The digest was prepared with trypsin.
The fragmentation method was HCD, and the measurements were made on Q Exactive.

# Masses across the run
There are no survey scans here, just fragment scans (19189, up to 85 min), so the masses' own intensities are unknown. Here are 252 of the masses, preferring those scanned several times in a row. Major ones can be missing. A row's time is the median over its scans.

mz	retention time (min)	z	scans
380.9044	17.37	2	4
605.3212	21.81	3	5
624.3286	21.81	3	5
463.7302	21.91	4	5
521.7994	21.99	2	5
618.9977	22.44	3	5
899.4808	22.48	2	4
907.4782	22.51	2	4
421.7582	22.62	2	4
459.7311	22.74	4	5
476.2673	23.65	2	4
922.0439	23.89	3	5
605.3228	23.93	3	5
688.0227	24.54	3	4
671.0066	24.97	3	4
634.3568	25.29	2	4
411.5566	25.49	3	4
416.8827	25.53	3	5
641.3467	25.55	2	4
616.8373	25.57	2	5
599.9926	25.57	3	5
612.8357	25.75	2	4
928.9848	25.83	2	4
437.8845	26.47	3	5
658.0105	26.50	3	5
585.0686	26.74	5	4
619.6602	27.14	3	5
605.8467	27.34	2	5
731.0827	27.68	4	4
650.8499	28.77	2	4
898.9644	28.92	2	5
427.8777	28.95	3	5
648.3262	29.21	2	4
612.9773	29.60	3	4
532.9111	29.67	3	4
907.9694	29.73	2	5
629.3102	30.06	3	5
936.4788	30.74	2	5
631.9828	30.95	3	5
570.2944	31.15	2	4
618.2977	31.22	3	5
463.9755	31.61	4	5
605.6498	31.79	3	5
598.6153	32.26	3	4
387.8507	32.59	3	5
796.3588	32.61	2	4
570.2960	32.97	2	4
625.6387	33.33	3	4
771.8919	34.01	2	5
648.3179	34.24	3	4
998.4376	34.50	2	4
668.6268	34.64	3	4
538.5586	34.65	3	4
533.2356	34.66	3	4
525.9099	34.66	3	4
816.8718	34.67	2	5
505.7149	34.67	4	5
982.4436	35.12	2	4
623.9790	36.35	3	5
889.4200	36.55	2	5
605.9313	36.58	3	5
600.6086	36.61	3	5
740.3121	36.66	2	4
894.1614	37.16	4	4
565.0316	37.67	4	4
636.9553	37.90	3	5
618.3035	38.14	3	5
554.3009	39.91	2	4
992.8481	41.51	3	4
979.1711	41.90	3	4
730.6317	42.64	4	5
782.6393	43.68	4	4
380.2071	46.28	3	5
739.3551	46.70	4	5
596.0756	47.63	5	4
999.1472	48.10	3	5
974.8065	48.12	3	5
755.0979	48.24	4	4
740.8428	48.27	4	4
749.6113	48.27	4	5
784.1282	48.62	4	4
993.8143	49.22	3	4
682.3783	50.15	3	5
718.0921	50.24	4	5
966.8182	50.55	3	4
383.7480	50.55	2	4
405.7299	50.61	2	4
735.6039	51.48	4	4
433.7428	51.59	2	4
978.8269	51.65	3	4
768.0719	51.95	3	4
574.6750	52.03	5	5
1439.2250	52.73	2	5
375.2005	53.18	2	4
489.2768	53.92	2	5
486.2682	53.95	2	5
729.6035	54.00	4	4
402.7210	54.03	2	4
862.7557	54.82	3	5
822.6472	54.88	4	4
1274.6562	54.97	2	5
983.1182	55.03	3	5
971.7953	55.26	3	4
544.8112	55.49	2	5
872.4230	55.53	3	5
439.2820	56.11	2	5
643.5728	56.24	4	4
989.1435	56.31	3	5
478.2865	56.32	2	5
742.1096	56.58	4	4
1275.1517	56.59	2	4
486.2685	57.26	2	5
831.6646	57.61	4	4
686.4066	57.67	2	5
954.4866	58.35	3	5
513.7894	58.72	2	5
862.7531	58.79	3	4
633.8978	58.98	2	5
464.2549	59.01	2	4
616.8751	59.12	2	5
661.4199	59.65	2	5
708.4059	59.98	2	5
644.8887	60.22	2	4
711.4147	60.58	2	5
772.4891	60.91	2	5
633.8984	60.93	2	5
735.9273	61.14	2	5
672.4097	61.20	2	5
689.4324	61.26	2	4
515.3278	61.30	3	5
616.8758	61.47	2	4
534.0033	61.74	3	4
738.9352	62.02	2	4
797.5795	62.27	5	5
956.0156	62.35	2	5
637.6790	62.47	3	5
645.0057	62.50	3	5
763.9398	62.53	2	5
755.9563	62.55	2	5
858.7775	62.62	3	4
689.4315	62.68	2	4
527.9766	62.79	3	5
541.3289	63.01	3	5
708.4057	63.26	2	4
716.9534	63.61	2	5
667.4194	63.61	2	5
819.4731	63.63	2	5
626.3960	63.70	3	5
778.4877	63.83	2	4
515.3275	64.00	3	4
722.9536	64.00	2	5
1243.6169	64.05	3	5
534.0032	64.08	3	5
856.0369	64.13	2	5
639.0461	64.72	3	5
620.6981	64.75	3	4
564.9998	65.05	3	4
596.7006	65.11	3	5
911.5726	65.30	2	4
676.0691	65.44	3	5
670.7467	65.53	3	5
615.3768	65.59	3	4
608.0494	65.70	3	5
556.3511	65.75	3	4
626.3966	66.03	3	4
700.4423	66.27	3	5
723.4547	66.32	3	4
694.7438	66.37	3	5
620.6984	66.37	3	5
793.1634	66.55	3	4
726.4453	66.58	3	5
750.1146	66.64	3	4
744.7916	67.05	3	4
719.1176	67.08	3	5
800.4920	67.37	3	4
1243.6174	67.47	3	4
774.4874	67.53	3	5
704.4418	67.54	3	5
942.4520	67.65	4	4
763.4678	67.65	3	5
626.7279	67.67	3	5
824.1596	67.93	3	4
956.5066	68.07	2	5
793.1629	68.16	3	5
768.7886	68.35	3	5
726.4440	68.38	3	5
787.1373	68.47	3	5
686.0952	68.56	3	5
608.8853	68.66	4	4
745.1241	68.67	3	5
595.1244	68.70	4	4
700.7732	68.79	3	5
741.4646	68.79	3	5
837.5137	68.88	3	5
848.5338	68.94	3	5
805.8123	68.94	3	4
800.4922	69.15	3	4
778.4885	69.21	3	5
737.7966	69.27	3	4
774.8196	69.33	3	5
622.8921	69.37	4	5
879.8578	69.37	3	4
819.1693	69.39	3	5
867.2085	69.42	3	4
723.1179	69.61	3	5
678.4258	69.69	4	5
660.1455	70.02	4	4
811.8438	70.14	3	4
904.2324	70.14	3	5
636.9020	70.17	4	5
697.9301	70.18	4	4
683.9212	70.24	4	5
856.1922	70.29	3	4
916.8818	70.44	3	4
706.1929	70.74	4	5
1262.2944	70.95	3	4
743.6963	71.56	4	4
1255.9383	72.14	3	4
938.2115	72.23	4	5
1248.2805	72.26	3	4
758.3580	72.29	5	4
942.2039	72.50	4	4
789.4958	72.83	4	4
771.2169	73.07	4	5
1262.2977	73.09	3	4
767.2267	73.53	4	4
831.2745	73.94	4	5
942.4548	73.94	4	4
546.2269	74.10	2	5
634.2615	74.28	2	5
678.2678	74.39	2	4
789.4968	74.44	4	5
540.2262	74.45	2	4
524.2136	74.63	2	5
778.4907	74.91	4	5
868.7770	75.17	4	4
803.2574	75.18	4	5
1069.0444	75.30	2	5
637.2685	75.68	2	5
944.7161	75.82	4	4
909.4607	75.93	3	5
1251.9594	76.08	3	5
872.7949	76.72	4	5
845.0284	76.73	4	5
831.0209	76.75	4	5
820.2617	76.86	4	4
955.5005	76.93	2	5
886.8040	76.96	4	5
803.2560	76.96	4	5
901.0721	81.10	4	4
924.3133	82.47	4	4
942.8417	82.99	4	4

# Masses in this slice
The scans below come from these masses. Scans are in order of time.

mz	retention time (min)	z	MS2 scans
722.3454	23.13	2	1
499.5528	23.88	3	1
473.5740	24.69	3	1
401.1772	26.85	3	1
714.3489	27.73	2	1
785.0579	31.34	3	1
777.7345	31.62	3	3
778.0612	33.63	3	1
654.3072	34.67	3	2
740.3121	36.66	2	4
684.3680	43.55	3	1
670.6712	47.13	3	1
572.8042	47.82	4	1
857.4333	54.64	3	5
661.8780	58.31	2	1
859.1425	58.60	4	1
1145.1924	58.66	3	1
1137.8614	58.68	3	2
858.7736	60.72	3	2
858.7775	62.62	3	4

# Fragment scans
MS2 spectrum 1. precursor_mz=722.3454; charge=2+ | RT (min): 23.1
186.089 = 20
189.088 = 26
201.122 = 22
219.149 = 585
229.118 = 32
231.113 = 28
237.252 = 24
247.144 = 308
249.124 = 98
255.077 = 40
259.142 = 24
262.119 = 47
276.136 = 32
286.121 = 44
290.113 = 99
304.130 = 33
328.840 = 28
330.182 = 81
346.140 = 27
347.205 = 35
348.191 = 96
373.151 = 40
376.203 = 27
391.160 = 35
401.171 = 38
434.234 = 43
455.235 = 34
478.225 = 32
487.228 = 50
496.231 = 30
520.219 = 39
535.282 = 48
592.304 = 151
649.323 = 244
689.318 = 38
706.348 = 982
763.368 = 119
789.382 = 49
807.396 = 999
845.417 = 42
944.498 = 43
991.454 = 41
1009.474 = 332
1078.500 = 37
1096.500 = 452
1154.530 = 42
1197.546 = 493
Peaks accounted for: 347.205 -> y3, 434.234 -> y4, 535.282 -> y5, 592.304 -> y6, 649.323 -> y7, 706.348 -> y8, 807.396 -> y9, 1009.474 -> y10, 1096.500 -> y11, 1197.546 -> y12, 247.144 -> b2, 348.191 -> b3, 259.142 -> y2-NH3, 689.318 -> y8-NH3, 789.382 -> y9-H2O, 991.454 -> y10-H2O, 496.231 -> y10-H2O++, 1078.500 -> y11-H2O, 330.182 -> b3-H2O, 219.149 -> a2, 189.088 -> internal TS, 231.113 -> internal FT-H2O, 249.124 -> internal FT, 262.119 -> internal SW[+15.9949]-CO, 276.136 -> internal W[+15.9949]T-CO, 286.121 -> internal W[+15.9949]T-H2O, 290.113 -> internal SW[+15.9949], 304.130 -> internal W[+15.9949]T, 373.151 -> internal TSW[+15.9949]-H2O, 391.160 -> internal TSW[+15.9949]
Hits: {"VFTSW[+15.9949]TGGGTSATR": "90%"}

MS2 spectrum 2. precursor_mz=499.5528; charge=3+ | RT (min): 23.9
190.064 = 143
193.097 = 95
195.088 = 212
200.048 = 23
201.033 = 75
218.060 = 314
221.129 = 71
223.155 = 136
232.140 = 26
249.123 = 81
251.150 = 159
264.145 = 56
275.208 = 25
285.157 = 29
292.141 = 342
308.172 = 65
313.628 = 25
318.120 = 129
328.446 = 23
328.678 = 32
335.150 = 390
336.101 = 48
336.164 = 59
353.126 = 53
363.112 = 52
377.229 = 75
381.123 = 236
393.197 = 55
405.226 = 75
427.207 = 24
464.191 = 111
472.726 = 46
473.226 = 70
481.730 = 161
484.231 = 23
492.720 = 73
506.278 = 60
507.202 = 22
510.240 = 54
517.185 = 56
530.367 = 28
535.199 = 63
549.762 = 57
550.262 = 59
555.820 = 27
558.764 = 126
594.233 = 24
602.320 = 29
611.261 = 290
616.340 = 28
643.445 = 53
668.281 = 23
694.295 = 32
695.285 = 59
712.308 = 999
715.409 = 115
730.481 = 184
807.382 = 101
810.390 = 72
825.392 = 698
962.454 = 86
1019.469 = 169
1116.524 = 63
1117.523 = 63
Peaks accounted for: 335.150 -> y2, 464.191 -> y3, 611.261 -> y4, 712.308 -> y5, 825.392 -> y6, 962.454 -> y7, 481.730 -> y7++, 1019.469 -> y8, 510.240 -> y8++, 1116.524 -> y9, 558.764 -> y9++, 218.060 -> b2, 381.123 -> b3, 535.199 -> b5, 318.120 -> y2-NH3, 594.233 -> y4-NH3, 694.295 -> y5-H2O, 695.285 -> y5-NH3, 807.382 -> y6-H2O, 472.726 -> y7-H2O++, 549.762 -> y9-H2O++, 200.048 -> b2-H2O, 363.112 -> b3-H2O, 517.185 -> b5-H2O, 190.064 -> a2, 353.126 -> a3, 507.202 -> a5, 195.088 -> internal GH, 221.129 -> internal TF-CO, 223.155 -> internal HL-CO, 249.123 -> internal TF, 251.150 -> internal HL, 292.141 -> internal PGH, 308.172 -> internal GHL, 405.226 -> internal PGHL, 550.262 -> y9-H2O++ isotope, 1117.523 -> y9 isotope
Hits: {"C[+57.0215]GYPGHLTFEC[+57.0215]R": "99%"}

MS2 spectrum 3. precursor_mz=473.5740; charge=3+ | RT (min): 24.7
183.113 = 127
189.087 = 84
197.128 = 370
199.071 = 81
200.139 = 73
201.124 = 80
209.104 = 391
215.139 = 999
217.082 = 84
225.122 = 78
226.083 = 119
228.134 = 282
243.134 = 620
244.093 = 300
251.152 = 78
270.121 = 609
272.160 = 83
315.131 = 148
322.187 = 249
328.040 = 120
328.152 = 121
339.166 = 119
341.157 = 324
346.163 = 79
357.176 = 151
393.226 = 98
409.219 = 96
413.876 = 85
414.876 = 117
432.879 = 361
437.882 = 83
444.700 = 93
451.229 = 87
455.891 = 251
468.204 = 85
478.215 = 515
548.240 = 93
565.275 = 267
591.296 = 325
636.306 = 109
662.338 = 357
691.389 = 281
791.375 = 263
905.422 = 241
Peaks accounted for: 270.121 -> y2, 341.157 -> y3, 478.215 -> y4, 591.296 -> y5, 662.338 -> y6, 791.375 -> y7, 905.422 -> y8, 272.160 -> b3, 444.700 -> y8-NH3++, 565.275 -> y10-H2O++, 315.131 -> internal NEA, 322.187 -> internal ALH, 339.166 -> internal ELN-H2O, 346.163 -> internal HAH, 357.176 -> internal ELN, 393.226 -> internal ALHA, 451.229 -> internal EALH
Hits: {"SAIELNEALHAHN": "99%"}

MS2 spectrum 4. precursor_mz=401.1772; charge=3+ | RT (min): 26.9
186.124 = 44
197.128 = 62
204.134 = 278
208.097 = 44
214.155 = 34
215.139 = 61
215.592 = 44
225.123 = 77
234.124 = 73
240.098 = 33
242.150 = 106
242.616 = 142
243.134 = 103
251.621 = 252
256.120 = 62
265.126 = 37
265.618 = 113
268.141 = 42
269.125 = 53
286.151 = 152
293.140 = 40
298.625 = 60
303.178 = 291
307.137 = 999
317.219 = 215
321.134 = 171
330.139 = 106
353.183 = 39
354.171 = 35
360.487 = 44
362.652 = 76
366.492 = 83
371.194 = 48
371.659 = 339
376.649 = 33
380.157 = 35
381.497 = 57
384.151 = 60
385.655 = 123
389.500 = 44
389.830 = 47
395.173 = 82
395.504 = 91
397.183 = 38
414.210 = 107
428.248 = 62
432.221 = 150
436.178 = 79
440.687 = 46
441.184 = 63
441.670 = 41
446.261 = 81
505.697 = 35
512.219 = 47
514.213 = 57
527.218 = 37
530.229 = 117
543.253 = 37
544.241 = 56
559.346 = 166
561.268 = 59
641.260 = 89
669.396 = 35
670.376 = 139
Peaks accounted for: 303.178 -> y2, 432.221 -> y3, 561.268 -> y4, 544.241 -> y8++, 641.260 -> b5, 286.151 -> y2-NH3, 414.210 -> y3-H2O, 543.253 -> y4-H2O, 234.124 -> a2, 395.173 -> precursor-H2O+++, 395.504 -> precursor-NH3+++
Hits: {"NFLVEEEQR plus a calcium ion in place of two protons (+37.947 Da), site not determined": "90%"}

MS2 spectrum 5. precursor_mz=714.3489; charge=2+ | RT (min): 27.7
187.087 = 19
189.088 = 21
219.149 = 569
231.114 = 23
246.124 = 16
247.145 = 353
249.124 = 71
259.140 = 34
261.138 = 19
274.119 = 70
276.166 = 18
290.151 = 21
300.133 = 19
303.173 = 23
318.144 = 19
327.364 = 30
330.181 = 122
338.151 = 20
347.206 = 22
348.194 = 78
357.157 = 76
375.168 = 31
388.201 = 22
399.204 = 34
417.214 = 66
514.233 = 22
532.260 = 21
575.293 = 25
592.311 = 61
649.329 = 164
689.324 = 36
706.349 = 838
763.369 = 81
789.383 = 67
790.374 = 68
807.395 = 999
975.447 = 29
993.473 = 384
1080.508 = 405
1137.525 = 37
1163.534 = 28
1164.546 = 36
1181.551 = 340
Against scan 1, this peptide measures about 15.99 Da lighter. Recurring here: that scan's b2, b3, y3, y6, y7, y8 and y9. Shifted by that mass: scan 1's y10 to 993.473, y11 to 1080.508, y12 to 1181.551.
Peaks accounted for: 276.166 -> y2, 347.206 -> y3, 592.311 -> y6, 649.329 -> y7, 706.349 -> y8, 807.395 -> y9, 993.473 -> y10, 1080.508 -> y11, 1181.551 -> y12, 247.145 -> b2, 348.194 -> b3, 259.140 -> y2-NH3, 689.324 -> y8-NH3, 789.383 -> y9-H2O, 790.374 -> y9-NH3, 975.447 -> y10-H2O, 1163.534 -> y12-H2O, 1164.546 -> y12-NH3, 330.181 -> b3-H2O, 417.214 -> b4-H2O, 219.149 -> a2, 189.088 -> internal TS, 231.114 -> internal FT-H2O, 246.124 -> internal SW-CO, 249.124 -> internal FT, 274.119 -> internal SW, 357.157 -> internal TSW-H2O, 375.168 -> internal TSW
Hits: {"VFTSWTGGGTSATR": "99%"}

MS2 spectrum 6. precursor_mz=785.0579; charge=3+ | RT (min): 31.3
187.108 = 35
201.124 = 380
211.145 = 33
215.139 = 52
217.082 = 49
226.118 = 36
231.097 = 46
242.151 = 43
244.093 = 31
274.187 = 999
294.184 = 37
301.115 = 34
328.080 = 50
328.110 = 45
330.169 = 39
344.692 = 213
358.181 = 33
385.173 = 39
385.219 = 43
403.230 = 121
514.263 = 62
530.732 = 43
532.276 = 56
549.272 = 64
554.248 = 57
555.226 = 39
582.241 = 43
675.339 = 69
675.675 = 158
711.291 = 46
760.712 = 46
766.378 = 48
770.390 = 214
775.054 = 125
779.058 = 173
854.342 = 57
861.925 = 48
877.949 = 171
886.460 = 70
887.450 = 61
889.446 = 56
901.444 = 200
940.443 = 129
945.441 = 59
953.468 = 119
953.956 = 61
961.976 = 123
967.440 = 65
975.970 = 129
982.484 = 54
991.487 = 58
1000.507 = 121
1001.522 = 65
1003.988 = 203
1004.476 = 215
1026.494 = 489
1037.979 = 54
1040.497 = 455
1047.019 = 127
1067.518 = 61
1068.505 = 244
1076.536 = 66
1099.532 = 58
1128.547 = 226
Peaks accounted for: 274.187 -> y2, 403.230 -> y3, 532.276 -> y4, 344.692 -> y5++, 886.460 -> y15++, 961.976 -> y16++, 675.339 -> y17+++, 201.124 -> b2, 330.169 -> b3, 582.241 -> b5, 854.342 -> b8, 967.440 -> b9, 975.970 -> b17++, 1040.497 -> b18++, 385.219 -> y3-H2O, 514.263 -> y4-H2O, 901.444 -> y7-NH3, 1000.507 -> y8-NH3, 1128.547 -> y9-NH3, 877.949 -> y15-NH3++, 953.468 -> y16-NH3++, 1003.988 -> y17-NH3++, 1068.505 -> y18-NH3++, 779.058 -> precursor-H2O+++, 231.097 -> internal ET, 242.151 -> internal LQ, 675.675 -> y17+++ isotope
Hits: {"SLETENSALQLQVTEREEVR with a sodium ion in place of a proton (+21.982 Da); the site is not settled": "90%"}

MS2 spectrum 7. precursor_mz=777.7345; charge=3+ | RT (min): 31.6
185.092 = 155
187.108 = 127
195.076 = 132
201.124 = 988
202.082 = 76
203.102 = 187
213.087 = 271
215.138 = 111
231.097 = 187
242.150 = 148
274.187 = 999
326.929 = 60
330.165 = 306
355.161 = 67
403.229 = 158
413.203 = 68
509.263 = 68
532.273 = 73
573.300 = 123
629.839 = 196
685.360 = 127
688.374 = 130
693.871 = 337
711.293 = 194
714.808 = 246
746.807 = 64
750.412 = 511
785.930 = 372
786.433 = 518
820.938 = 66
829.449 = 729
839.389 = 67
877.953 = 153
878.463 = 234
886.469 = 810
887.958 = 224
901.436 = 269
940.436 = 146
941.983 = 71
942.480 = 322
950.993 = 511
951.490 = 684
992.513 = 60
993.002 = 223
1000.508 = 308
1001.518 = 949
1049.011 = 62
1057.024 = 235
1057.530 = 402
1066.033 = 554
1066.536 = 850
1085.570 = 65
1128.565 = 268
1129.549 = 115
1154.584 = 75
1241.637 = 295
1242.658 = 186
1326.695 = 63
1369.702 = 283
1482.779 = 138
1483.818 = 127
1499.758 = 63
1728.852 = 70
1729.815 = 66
Against scan 6, this peptide measures about 21.97 Da lighter. Shared peaks include that scan's b2, b3, y2, y3, y4 and y15++. Moved by the same mass, divided by the ion's charge: scan 6's y16++ to 950.993.
Peaks accounted for: 274.187 -> y2, 403.229 -> y3, 532.273 -> y4, 688.374 -> y5, 573.300 -> y9++, 629.839 -> y10++, 693.871 -> y11++, 750.412 -> y12++, 785.930 -> y13++, 829.449 -> y14++, 886.469 -> y15++, 950.993 -> y16++, 1001.518 -> y17++, 1066.033 -> y18++, 201.124 -> b2, 330.165 -> b3, 901.436 -> y7-NH3, 1000.508 -> y8-NH3, 1128.565 -> y9-NH3, 1241.637 -> y10-NH3, 1369.702 -> y11-NH3, 685.360 -> y11-NH3++, 1482.779 -> y12-NH3, 820.938 -> y14-NH3++, 877.953 -> y15-NH3++, 941.983 -> y16-H2O++, 942.480 -> y16-NH3++, 992.513 -> y17-H2O++, 993.002 -> y17-NH3++, 1057.024 -> y18-H2O++, 1057.530 -> y18-NH3++, 413.203 -> b4-H2O, 202.082 -> internal NS, 203.102 -> internal ET-CO, 213.087 -> internal ET-H2O, 231.097 -> internal ET, 242.150 -> internal LQ, 786.433 -> y13++ isotope, 951.490 -> y16++ isotope, 1066.536 -> y18++ isotope
Hits: {"SLETENSALQLQVTEREEVR": "99%"}

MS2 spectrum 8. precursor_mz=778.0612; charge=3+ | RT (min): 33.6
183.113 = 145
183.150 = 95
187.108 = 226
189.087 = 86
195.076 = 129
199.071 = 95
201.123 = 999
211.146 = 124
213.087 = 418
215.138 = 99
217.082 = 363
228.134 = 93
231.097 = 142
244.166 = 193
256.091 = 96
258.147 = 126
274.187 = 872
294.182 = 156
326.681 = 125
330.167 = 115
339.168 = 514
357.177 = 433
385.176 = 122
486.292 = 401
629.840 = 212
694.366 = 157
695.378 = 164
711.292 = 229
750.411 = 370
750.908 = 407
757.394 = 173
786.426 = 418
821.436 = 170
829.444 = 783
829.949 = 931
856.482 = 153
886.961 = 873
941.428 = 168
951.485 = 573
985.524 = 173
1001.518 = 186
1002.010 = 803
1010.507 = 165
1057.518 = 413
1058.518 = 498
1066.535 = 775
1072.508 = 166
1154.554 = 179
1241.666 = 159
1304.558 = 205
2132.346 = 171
Relative to scan 7, the neutral mass is about 0.98 Da heavier. Shared peaks include scan 7's b2, b3, y2 and y10++. Shifted by that mass, divided by the ion's charge: that scan's y11++ to 694.366, y12++ to 750.908, y13++ to 786.426, y14++ to 829.949, y15++ to 886.961.
Peaks accounted for: 274.187 -> y2, 629.840 -> y10++, 694.366 -> y11++, 750.908 -> y12++, 786.426 -> y13++, 829.949 -> y14++, 886.961 -> y15++, 951.485 -> y16++, 1002.010 -> y17++, 1066.535 -> y18++, 201.123 -> b2, 330.167 -> b3, 1241.666 -> y10-NH3, 821.436 -> y14-NH3++, 1057.518 -> y18-H2O++, 183.113 -> b2-H2O, 213.087 -> internal ET-H2O, 228.134 -> internal QV, 231.097 -> internal ET
Hits: {"SLETENSALQ[+0.9840]LQVTEREEVR": "95%"}

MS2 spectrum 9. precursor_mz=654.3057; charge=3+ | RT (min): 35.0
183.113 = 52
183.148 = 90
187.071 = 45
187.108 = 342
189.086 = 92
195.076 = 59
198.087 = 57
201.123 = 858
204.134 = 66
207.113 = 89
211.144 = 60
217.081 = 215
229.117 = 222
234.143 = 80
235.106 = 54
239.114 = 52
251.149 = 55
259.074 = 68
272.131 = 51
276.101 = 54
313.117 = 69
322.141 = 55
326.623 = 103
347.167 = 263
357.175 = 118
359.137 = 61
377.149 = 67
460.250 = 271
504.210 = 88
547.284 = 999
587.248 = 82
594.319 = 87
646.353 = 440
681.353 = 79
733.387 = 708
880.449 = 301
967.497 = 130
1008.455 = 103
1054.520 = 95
Peaks accounted for: 347.167 -> y3, 460.250 -> y4, 547.284 -> y5, 646.353 -> y6, 733.387 -> y7, 880.449 -> y8, 1054.520 -> y10, 229.117 -> b2, 357.175 -> b3, 504.210 -> b4, 272.131 -> y2-H2O, 587.248 -> b5-H2O, 201.123 -> a2, 187.108 -> internal SV, 207.113 -> internal SF-CO, 235.106 -> internal SF, 276.101 -> internal QM[+15.9949], 322.141 -> internal SSF, 359.137 -> internal QM[+15.9949]T-H2O, 377.149 -> internal QM[+15.9949]T
Hits: {"DIQM[+15.9949]TQSSSSFSVSLGDR": "99%"}

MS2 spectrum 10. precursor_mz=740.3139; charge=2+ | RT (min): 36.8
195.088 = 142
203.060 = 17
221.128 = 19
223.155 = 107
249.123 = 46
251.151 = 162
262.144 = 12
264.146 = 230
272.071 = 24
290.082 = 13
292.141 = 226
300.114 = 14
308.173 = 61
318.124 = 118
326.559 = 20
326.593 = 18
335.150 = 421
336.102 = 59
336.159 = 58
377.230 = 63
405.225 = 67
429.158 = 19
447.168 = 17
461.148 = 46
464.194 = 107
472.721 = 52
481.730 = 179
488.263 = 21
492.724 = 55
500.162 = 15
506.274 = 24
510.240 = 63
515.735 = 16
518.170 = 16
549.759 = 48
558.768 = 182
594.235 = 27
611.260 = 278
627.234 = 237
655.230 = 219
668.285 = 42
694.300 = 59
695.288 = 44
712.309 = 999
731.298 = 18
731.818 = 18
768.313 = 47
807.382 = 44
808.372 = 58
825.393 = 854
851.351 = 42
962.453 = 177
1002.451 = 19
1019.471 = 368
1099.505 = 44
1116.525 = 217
Against scan 2, this peptide measures about 17.02 Da lighter. Recurring here: that scan's y5, y6, y7, y7++, y8, y8++, y9 and y9++. Moved by the same mass: scan 2's b5 to 518.170.
Peaks accounted for: 335.150 -> y2, 464.194 -> y3, 611.260 -> y4, 712.309 -> y5, 825.393 -> y6, 962.453 -> y7, 481.730 -> y7++, 1019.471 -> y8, 510.240 -> y8++, 1116.525 -> y9, 558.768 -> y9++, 461.148 -> b4, 518.170 -> b5, 655.230 -> b6, 768.313 -> b7, 318.124 -> y2-NH3, 447.168 -> y3-NH3, 594.235 -> y4-NH3, 694.300 -> y5-H2O, 695.288 -> y5-NH3, 807.382 -> y6-H2O, 808.372 -> y6-NH3, 472.721 -> y7-H2O++, 1002.451 -> y8-NH3, 1099.505 -> y9-NH3, 549.759 -> y9-H2O++, 500.162 -> b5-H2O, 851.351 -> b8-H2O, 336.102 -> a3, 627.234 -> a6, 195.088 -> internal GH, 221.128 -> internal TF-CO, 223.155 -> internal HL-CO, 249.123 -> internal TF, 251.151 -> internal HL, 272.071 -> internal EC[+57.0215]-H2O, 290.082 -> internal EC[+57.0215], 292.141 -> internal PGH, 308.173 -> internal GHL, 405.225 -> internal PGHL, 506.274 -> internal PGHLT
Hits: {"C[+39.9949]GYPGHLTFEC[+57.0215]R": "70%", "anything else": "30%"}

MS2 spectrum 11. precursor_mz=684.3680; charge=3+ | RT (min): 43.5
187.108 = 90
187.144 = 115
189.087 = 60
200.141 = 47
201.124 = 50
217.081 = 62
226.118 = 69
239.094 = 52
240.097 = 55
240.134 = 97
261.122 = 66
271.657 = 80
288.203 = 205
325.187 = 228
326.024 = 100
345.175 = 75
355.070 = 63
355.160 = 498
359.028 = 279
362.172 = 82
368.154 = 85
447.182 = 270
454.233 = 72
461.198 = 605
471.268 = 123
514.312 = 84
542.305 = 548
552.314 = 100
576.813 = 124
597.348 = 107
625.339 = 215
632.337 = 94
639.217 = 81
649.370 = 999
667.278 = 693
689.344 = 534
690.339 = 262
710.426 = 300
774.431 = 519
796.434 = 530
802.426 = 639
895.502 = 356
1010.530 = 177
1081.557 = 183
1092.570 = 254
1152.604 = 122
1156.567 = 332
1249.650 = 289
Peaks accounted for: 288.203 -> y2, 552.314 -> y4, 649.370 -> y5, 325.187 -> y5++, 796.434 -> y6, 895.502 -> y7, 1010.530 -> y8, 1081.557 -> y9, 1152.604 -> y10, 576.813 -> y10++, 1249.650 -> y11, 625.339 -> y11++, 689.344 -> b6, 345.175 -> b6++, 802.426 -> b7, 1156.567 -> b11, 632.337 -> y5-NH3, 774.431 -> a7, 201.124 -> internal SI, 240.134 -> internal PAA, 261.122 -> internal PY, 355.160 -> internal PAAD, 362.172 -> internal DVF, 454.233 -> internal PAADV
Hits: {"[+43.0058]-RSISAMLPAADVFPYTIR": "75%", "anything else": "25%"}

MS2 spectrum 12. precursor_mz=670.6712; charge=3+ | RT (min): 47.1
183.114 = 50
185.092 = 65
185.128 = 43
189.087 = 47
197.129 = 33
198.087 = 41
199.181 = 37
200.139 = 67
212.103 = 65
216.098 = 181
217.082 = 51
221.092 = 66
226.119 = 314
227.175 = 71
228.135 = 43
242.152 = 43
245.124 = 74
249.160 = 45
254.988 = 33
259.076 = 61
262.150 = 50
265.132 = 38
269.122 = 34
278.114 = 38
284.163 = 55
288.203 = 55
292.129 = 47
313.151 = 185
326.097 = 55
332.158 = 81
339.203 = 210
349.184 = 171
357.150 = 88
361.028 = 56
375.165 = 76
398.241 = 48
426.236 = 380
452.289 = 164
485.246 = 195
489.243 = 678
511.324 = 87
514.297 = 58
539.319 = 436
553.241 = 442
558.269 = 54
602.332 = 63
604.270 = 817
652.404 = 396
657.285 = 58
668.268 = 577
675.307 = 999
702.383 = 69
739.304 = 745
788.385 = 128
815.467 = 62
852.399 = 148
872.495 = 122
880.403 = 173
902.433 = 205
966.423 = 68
Peaks accounted for: 262.150 -> y2, 349.184 -> y3, 553.241 -> y5, 668.268 -> y6, 739.304 -> y7, 185.092 -> b2, 313.151 -> b3, 426.236 -> b4, 539.319 -> b5, 652.404 -> b6, 815.467 -> b7, 872.495 -> b8, 245.124 -> y2-NH3, 332.158 -> y3-NH3, 489.243 -> y5-CH4SO, 604.270 -> y6-CH4SO, 675.307 -> y7-CH4SO, 902.433 -> y9-CH4SO, 398.241 -> a4, 511.324 -> a5, 185.128 -> internal LA, 198.087 -> internal TN-H2O, 199.181 -> internal LL-CO, 200.139 -> internal NL-CO, 216.098 -> internal TN, 221.092 -> internal YG, 226.119 -> internal PQ, 227.175 -> internal LL, 228.135 -> internal NL, 242.152 -> internal QL, 292.129 -> internal YGA, 339.203 -> internal PQL, 452.289 -> internal PQLL
Hits: {"SPQLLIYGATNLADGM[+15.9949]SSR": "99%"}

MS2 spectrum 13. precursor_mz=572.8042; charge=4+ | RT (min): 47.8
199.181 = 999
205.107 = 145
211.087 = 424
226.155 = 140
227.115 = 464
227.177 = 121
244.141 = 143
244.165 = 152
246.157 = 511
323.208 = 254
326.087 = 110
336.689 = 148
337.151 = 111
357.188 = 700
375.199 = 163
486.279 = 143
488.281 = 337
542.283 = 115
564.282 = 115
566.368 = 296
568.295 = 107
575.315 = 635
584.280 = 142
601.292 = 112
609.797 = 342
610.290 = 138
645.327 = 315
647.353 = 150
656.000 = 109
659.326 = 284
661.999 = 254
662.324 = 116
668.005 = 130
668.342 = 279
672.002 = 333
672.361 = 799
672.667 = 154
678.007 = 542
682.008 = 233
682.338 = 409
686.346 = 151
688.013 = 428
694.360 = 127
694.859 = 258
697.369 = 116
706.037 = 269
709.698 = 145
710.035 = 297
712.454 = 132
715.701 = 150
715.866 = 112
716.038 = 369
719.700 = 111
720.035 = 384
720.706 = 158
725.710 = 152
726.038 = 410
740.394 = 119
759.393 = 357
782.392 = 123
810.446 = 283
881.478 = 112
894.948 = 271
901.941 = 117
Peaks accounted for: 246.157 -> y2, 375.199 -> y3, 488.281 -> y4, 575.315 -> y5, 672.361 -> y6, 336.689 -> y6++, 759.393 -> y7, 486.279 -> y9++, 688.013 -> y19+++, 725.710 -> y20+++, 227.177 -> b2, 810.446 -> b7, 881.478 -> b8, 609.797 -> b11++, 659.326 -> b12++, 357.188 -> y3-H2O, 601.292 -> b11-NH3++, 199.181 -> a2, 568.295 -> precursor-H2O++++, 244.141 -> internal SR
Hits: {"LLSRPQDALEGVVLSPSLEAR + a calcium ion in place of two protons (+37.947 Da) (site open)": "90%"}

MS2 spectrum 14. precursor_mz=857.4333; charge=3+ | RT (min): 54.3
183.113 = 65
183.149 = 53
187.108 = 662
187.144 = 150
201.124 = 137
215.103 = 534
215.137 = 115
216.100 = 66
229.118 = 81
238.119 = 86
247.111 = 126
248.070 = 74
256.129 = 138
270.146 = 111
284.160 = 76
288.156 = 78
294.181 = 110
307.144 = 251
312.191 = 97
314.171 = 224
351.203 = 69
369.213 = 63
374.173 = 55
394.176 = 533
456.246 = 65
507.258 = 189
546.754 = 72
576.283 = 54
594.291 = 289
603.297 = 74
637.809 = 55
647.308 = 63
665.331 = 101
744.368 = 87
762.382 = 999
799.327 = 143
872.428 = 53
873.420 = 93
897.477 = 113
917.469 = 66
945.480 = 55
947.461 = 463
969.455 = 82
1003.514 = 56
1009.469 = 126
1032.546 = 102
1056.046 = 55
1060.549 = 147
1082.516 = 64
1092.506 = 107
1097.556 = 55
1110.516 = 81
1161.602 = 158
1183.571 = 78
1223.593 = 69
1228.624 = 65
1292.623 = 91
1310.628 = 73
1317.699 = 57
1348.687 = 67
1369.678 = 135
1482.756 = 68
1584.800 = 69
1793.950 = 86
Peaks accounted for: nothing assigned
Hits: unassigned

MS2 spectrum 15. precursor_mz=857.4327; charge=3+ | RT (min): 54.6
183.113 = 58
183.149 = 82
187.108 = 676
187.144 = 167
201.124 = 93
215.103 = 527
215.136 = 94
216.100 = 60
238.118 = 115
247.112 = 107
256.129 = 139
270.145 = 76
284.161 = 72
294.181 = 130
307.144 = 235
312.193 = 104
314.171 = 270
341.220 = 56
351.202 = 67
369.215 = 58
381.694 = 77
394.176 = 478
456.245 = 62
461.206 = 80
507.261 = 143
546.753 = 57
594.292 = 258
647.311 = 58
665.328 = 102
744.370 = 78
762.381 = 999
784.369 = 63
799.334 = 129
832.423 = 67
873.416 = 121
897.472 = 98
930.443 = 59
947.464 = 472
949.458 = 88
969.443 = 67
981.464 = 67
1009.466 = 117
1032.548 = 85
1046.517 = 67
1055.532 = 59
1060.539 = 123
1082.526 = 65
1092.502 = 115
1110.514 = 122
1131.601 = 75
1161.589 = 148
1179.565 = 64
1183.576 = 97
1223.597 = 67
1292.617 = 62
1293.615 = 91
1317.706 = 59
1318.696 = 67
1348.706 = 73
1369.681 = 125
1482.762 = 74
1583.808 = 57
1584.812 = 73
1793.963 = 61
Peaks accounted for: nothing assigned
Hits: no peptide assigned

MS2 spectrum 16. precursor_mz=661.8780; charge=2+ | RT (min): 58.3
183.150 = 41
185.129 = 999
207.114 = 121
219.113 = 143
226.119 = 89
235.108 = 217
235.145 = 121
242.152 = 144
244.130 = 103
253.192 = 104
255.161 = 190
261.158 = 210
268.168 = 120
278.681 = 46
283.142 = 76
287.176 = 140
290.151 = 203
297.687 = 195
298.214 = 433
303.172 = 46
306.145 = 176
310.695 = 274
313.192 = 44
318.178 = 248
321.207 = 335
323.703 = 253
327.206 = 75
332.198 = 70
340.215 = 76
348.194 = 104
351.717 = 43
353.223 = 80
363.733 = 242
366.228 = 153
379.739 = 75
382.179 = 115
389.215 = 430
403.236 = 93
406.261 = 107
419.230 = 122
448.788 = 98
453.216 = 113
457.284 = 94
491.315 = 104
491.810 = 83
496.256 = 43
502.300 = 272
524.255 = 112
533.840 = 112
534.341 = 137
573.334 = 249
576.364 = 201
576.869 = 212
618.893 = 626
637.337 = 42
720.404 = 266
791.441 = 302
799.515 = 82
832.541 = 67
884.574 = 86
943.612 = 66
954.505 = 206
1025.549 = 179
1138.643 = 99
Peaks accounted for: 261.158 -> y2, 318.178 -> y3, 389.215 -> y4, 502.300 -> y5, 573.334 -> y6, 720.404 -> y7, 791.441 -> y8, 954.505 -> y9, 1025.549 -> y10, 185.129 -> b2, 298.214 -> b3, 244.130 -> y2-NH3, 242.152 -> internal LAG, 290.151 -> internal AFA, 306.145 -> internal AYA, 332.198 -> internal FAL, 348.194 -> internal LAY, 382.179 -> internal YAF, 403.236 -> internal AFAL, 419.230 -> internal LAYA, 453.216 -> internal AYAF
Hits: {"ALLAYAFALAGNK": "99%"}

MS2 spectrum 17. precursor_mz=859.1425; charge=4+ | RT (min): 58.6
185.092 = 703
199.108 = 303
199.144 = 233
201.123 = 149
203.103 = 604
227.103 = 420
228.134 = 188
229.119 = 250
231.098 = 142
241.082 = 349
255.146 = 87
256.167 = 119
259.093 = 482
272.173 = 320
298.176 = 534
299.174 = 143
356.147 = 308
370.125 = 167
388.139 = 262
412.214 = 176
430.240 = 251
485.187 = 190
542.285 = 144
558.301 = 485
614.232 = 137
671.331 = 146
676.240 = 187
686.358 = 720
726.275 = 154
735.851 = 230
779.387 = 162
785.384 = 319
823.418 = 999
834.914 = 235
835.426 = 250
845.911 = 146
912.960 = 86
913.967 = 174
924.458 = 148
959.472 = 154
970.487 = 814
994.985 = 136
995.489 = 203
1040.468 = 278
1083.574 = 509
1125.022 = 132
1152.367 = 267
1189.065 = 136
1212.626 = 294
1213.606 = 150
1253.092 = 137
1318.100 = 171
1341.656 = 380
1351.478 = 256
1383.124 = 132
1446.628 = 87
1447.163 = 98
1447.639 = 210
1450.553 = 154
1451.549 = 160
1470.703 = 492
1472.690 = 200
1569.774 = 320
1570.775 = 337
Peaks accounted for: nothing assigned
Hits: no peptide assigned

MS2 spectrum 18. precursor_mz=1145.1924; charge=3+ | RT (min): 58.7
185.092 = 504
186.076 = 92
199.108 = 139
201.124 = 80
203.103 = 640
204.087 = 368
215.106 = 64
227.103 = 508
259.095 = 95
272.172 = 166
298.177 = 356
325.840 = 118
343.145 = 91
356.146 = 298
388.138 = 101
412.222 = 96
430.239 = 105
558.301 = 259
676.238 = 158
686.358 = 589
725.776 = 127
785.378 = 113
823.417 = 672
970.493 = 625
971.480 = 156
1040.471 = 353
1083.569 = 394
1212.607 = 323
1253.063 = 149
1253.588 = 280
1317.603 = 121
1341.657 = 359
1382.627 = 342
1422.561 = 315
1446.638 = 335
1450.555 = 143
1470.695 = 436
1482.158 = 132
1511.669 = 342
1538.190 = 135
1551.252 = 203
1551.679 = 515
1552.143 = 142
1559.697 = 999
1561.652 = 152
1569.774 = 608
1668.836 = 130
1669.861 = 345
Peaks accounted for: 272.172 -> y2, 430.239 -> y4, 558.301 -> y5, 686.358 -> y6, 823.417 -> y7, 970.493 -> y8, 1083.569 -> y9, 1212.607 -> y10, 1341.657 -> y11, 1470.695 -> y12, 1569.774 -> y13, 785.378 -> y13++, 1668.836 -> y14, 1253.063 -> y22++, 1317.603 -> y23++, 1446.638 -> y25++, 1559.697 -> y27++, 203.103 -> b2, 185.092 -> b2-H2O, 298.177 -> b3-H2O, 199.108 -> internal TP, 227.103 -> internal PE, 259.095 -> internal EE, 356.146 -> internal PEE, 388.138 -> internal EEE
Hits: {"TTIPEEEEEEEEAAGVVVEEELFHQQGTPR with a sodium ion in place of a proton (+21.982 Da) (unlocalised)": "90%"}

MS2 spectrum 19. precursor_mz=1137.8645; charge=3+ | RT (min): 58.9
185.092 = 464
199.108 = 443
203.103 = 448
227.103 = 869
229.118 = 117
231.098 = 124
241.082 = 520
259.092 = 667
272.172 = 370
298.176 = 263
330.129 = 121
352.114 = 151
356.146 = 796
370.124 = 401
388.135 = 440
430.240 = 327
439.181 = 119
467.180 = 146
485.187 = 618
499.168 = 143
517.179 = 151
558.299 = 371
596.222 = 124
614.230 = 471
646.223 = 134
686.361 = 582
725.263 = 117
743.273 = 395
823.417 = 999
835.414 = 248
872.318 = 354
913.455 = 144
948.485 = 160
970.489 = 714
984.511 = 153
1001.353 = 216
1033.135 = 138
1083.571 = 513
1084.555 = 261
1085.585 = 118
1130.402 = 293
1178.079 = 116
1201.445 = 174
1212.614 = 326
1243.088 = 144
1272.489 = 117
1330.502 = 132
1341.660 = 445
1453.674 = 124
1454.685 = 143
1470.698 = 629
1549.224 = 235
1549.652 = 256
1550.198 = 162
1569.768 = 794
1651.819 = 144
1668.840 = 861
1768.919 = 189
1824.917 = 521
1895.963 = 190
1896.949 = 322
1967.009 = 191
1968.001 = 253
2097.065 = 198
Relative to scan 18, this peptide measures about 21.98 Da lighter. The peaks in common include scan 18's y7, y8, y9, y10, y11, y12, y13 and y14.
Peaks accounted for: 272.172 -> y2, 430.240 -> y4, 558.299 -> y5, 686.361 -> y6, 823.417 -> y7, 970.489 -> y8, 1083.571 -> y9, 1212.614 -> y10, 1341.660 -> y11, 1470.698 -> y12, 1569.768 -> y13, 1668.840 -> y14, 1824.917 -> y16, 1895.963 -> y17, 948.485 -> y17++, 1967.009 -> y18, 203.103 -> b2, 1453.674 -> y12-NH3, 1651.819 -> y14-NH3, 185.092 -> b2-H2O, 298.176 -> b3-H2O, 199.108 -> internal TP, 227.103 -> internal PE, 229.118 -> internal VE, 231.098 -> internal EE-CO, 241.082 -> internal EE-H2O, 259.092 -> internal EE, 330.129 -> internal EEA, 356.146 -> internal PEE, 370.124 -> internal EEE-H2O, 388.135 -> internal EEE, 485.187 -> internal PEEE, 517.179 -> internal EEEE, 614.230 -> internal PEEEE, 743.273 -> internal PEEEEE, 1454.685 -> y12-NH3 isotope, 1968.001 -> y18 isotope
Hits: {"TTIPEEEEEEEEAAGVVVEEELFHQQGTPR": "99%"}

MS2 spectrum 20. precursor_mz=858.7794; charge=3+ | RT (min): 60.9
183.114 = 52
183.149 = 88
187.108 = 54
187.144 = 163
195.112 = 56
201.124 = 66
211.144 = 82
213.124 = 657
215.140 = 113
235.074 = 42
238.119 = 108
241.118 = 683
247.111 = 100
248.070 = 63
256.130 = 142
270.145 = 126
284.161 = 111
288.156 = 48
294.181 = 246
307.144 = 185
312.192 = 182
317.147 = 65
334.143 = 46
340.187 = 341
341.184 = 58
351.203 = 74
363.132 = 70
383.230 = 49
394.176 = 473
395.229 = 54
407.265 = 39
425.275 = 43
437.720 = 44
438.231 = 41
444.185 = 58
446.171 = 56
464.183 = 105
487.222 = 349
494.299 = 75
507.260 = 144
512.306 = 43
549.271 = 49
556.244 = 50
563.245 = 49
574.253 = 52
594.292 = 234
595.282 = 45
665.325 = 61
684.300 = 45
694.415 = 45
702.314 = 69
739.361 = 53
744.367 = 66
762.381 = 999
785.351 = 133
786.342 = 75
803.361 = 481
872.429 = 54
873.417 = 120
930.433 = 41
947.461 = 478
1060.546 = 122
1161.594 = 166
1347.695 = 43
Peaks accounted for: 294.181 -> y2, 494.299 -> y4, 487.222 -> b4, 702.314 -> b6, 803.361 -> b7, 684.300 -> b6-H2O, 785.351 -> b7-H2O, 786.342 -> b7-NH3
Hits: {"[+26.0157]-QGFQNTTIEQIASQAGVSPPTVFK": "40%", "anything else": "60%"}

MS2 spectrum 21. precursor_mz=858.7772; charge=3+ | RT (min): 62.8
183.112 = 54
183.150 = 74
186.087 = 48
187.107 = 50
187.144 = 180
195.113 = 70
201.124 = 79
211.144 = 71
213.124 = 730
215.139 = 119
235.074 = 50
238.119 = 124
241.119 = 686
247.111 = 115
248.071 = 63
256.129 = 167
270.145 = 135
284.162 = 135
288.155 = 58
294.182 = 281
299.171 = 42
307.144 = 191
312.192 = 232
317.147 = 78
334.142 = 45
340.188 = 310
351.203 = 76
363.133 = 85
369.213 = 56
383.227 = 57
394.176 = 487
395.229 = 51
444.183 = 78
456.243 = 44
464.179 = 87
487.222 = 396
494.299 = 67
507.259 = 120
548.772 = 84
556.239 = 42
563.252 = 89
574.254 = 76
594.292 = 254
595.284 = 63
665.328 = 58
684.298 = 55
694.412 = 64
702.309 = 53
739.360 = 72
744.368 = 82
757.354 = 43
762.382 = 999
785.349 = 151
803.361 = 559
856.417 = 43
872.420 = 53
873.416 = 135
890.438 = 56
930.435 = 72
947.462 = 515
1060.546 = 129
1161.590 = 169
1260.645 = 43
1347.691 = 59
Peaks accounted for: nothing assigned
Hits: no peptide assigned

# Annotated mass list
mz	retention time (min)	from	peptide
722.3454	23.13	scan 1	VFTSW[+15.9949]TGGGTSATR
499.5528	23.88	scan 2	C[+57.0215]GYPGHLTFEC[+57.0215]R
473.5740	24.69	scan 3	SAIELNEALHAHN
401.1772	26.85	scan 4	NFLVEEEQR + a calcium ion in place of two protons (+37.947 Da) (site open)
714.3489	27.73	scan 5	VFTSWTGGGTSATR
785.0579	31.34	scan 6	SLETENSALQLQVTEREEVR + a sodium ion in place of a proton (+21.982 Da) (site open)
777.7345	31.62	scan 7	SLETENSALQLQVTEREEVR
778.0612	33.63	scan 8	SLETENSALQ[+0.9840]LQVTEREEVR
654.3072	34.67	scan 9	DIQM[+15.9949]TQSSSSFSVSLGDR
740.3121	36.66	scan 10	C[+39.9949]GYPGHLTFEC[+57.0215]R (uncertain)
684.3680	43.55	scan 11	[+43.0058]-RSISAMLPAADVFPYTIR (uncertain)
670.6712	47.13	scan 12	SPQLLIYGATNLADGM[+15.9949]SSR
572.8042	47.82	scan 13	LLSRPQDALEGVVLSPSLEAR with a calcium ion in place of two protons (+37.947 Da); the site is not settled
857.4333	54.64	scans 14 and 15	unassigned
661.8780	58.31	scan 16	ALLAYAFALAGNK
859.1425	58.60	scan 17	unassigned
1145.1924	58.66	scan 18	TTIPEEEEEEEEAAGVVVEEELFHQQGTPR, carrying a sodium ion in place of a proton (+21.982 Da) at an undetermined site
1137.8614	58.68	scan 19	TTIPEEEEEEEEAAGVVVEEELFHQQGTPR
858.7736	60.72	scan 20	[+26.0157]-QGFQNTTIEQIASQAGVSPPTVFK (only a guess)
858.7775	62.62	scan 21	unassigned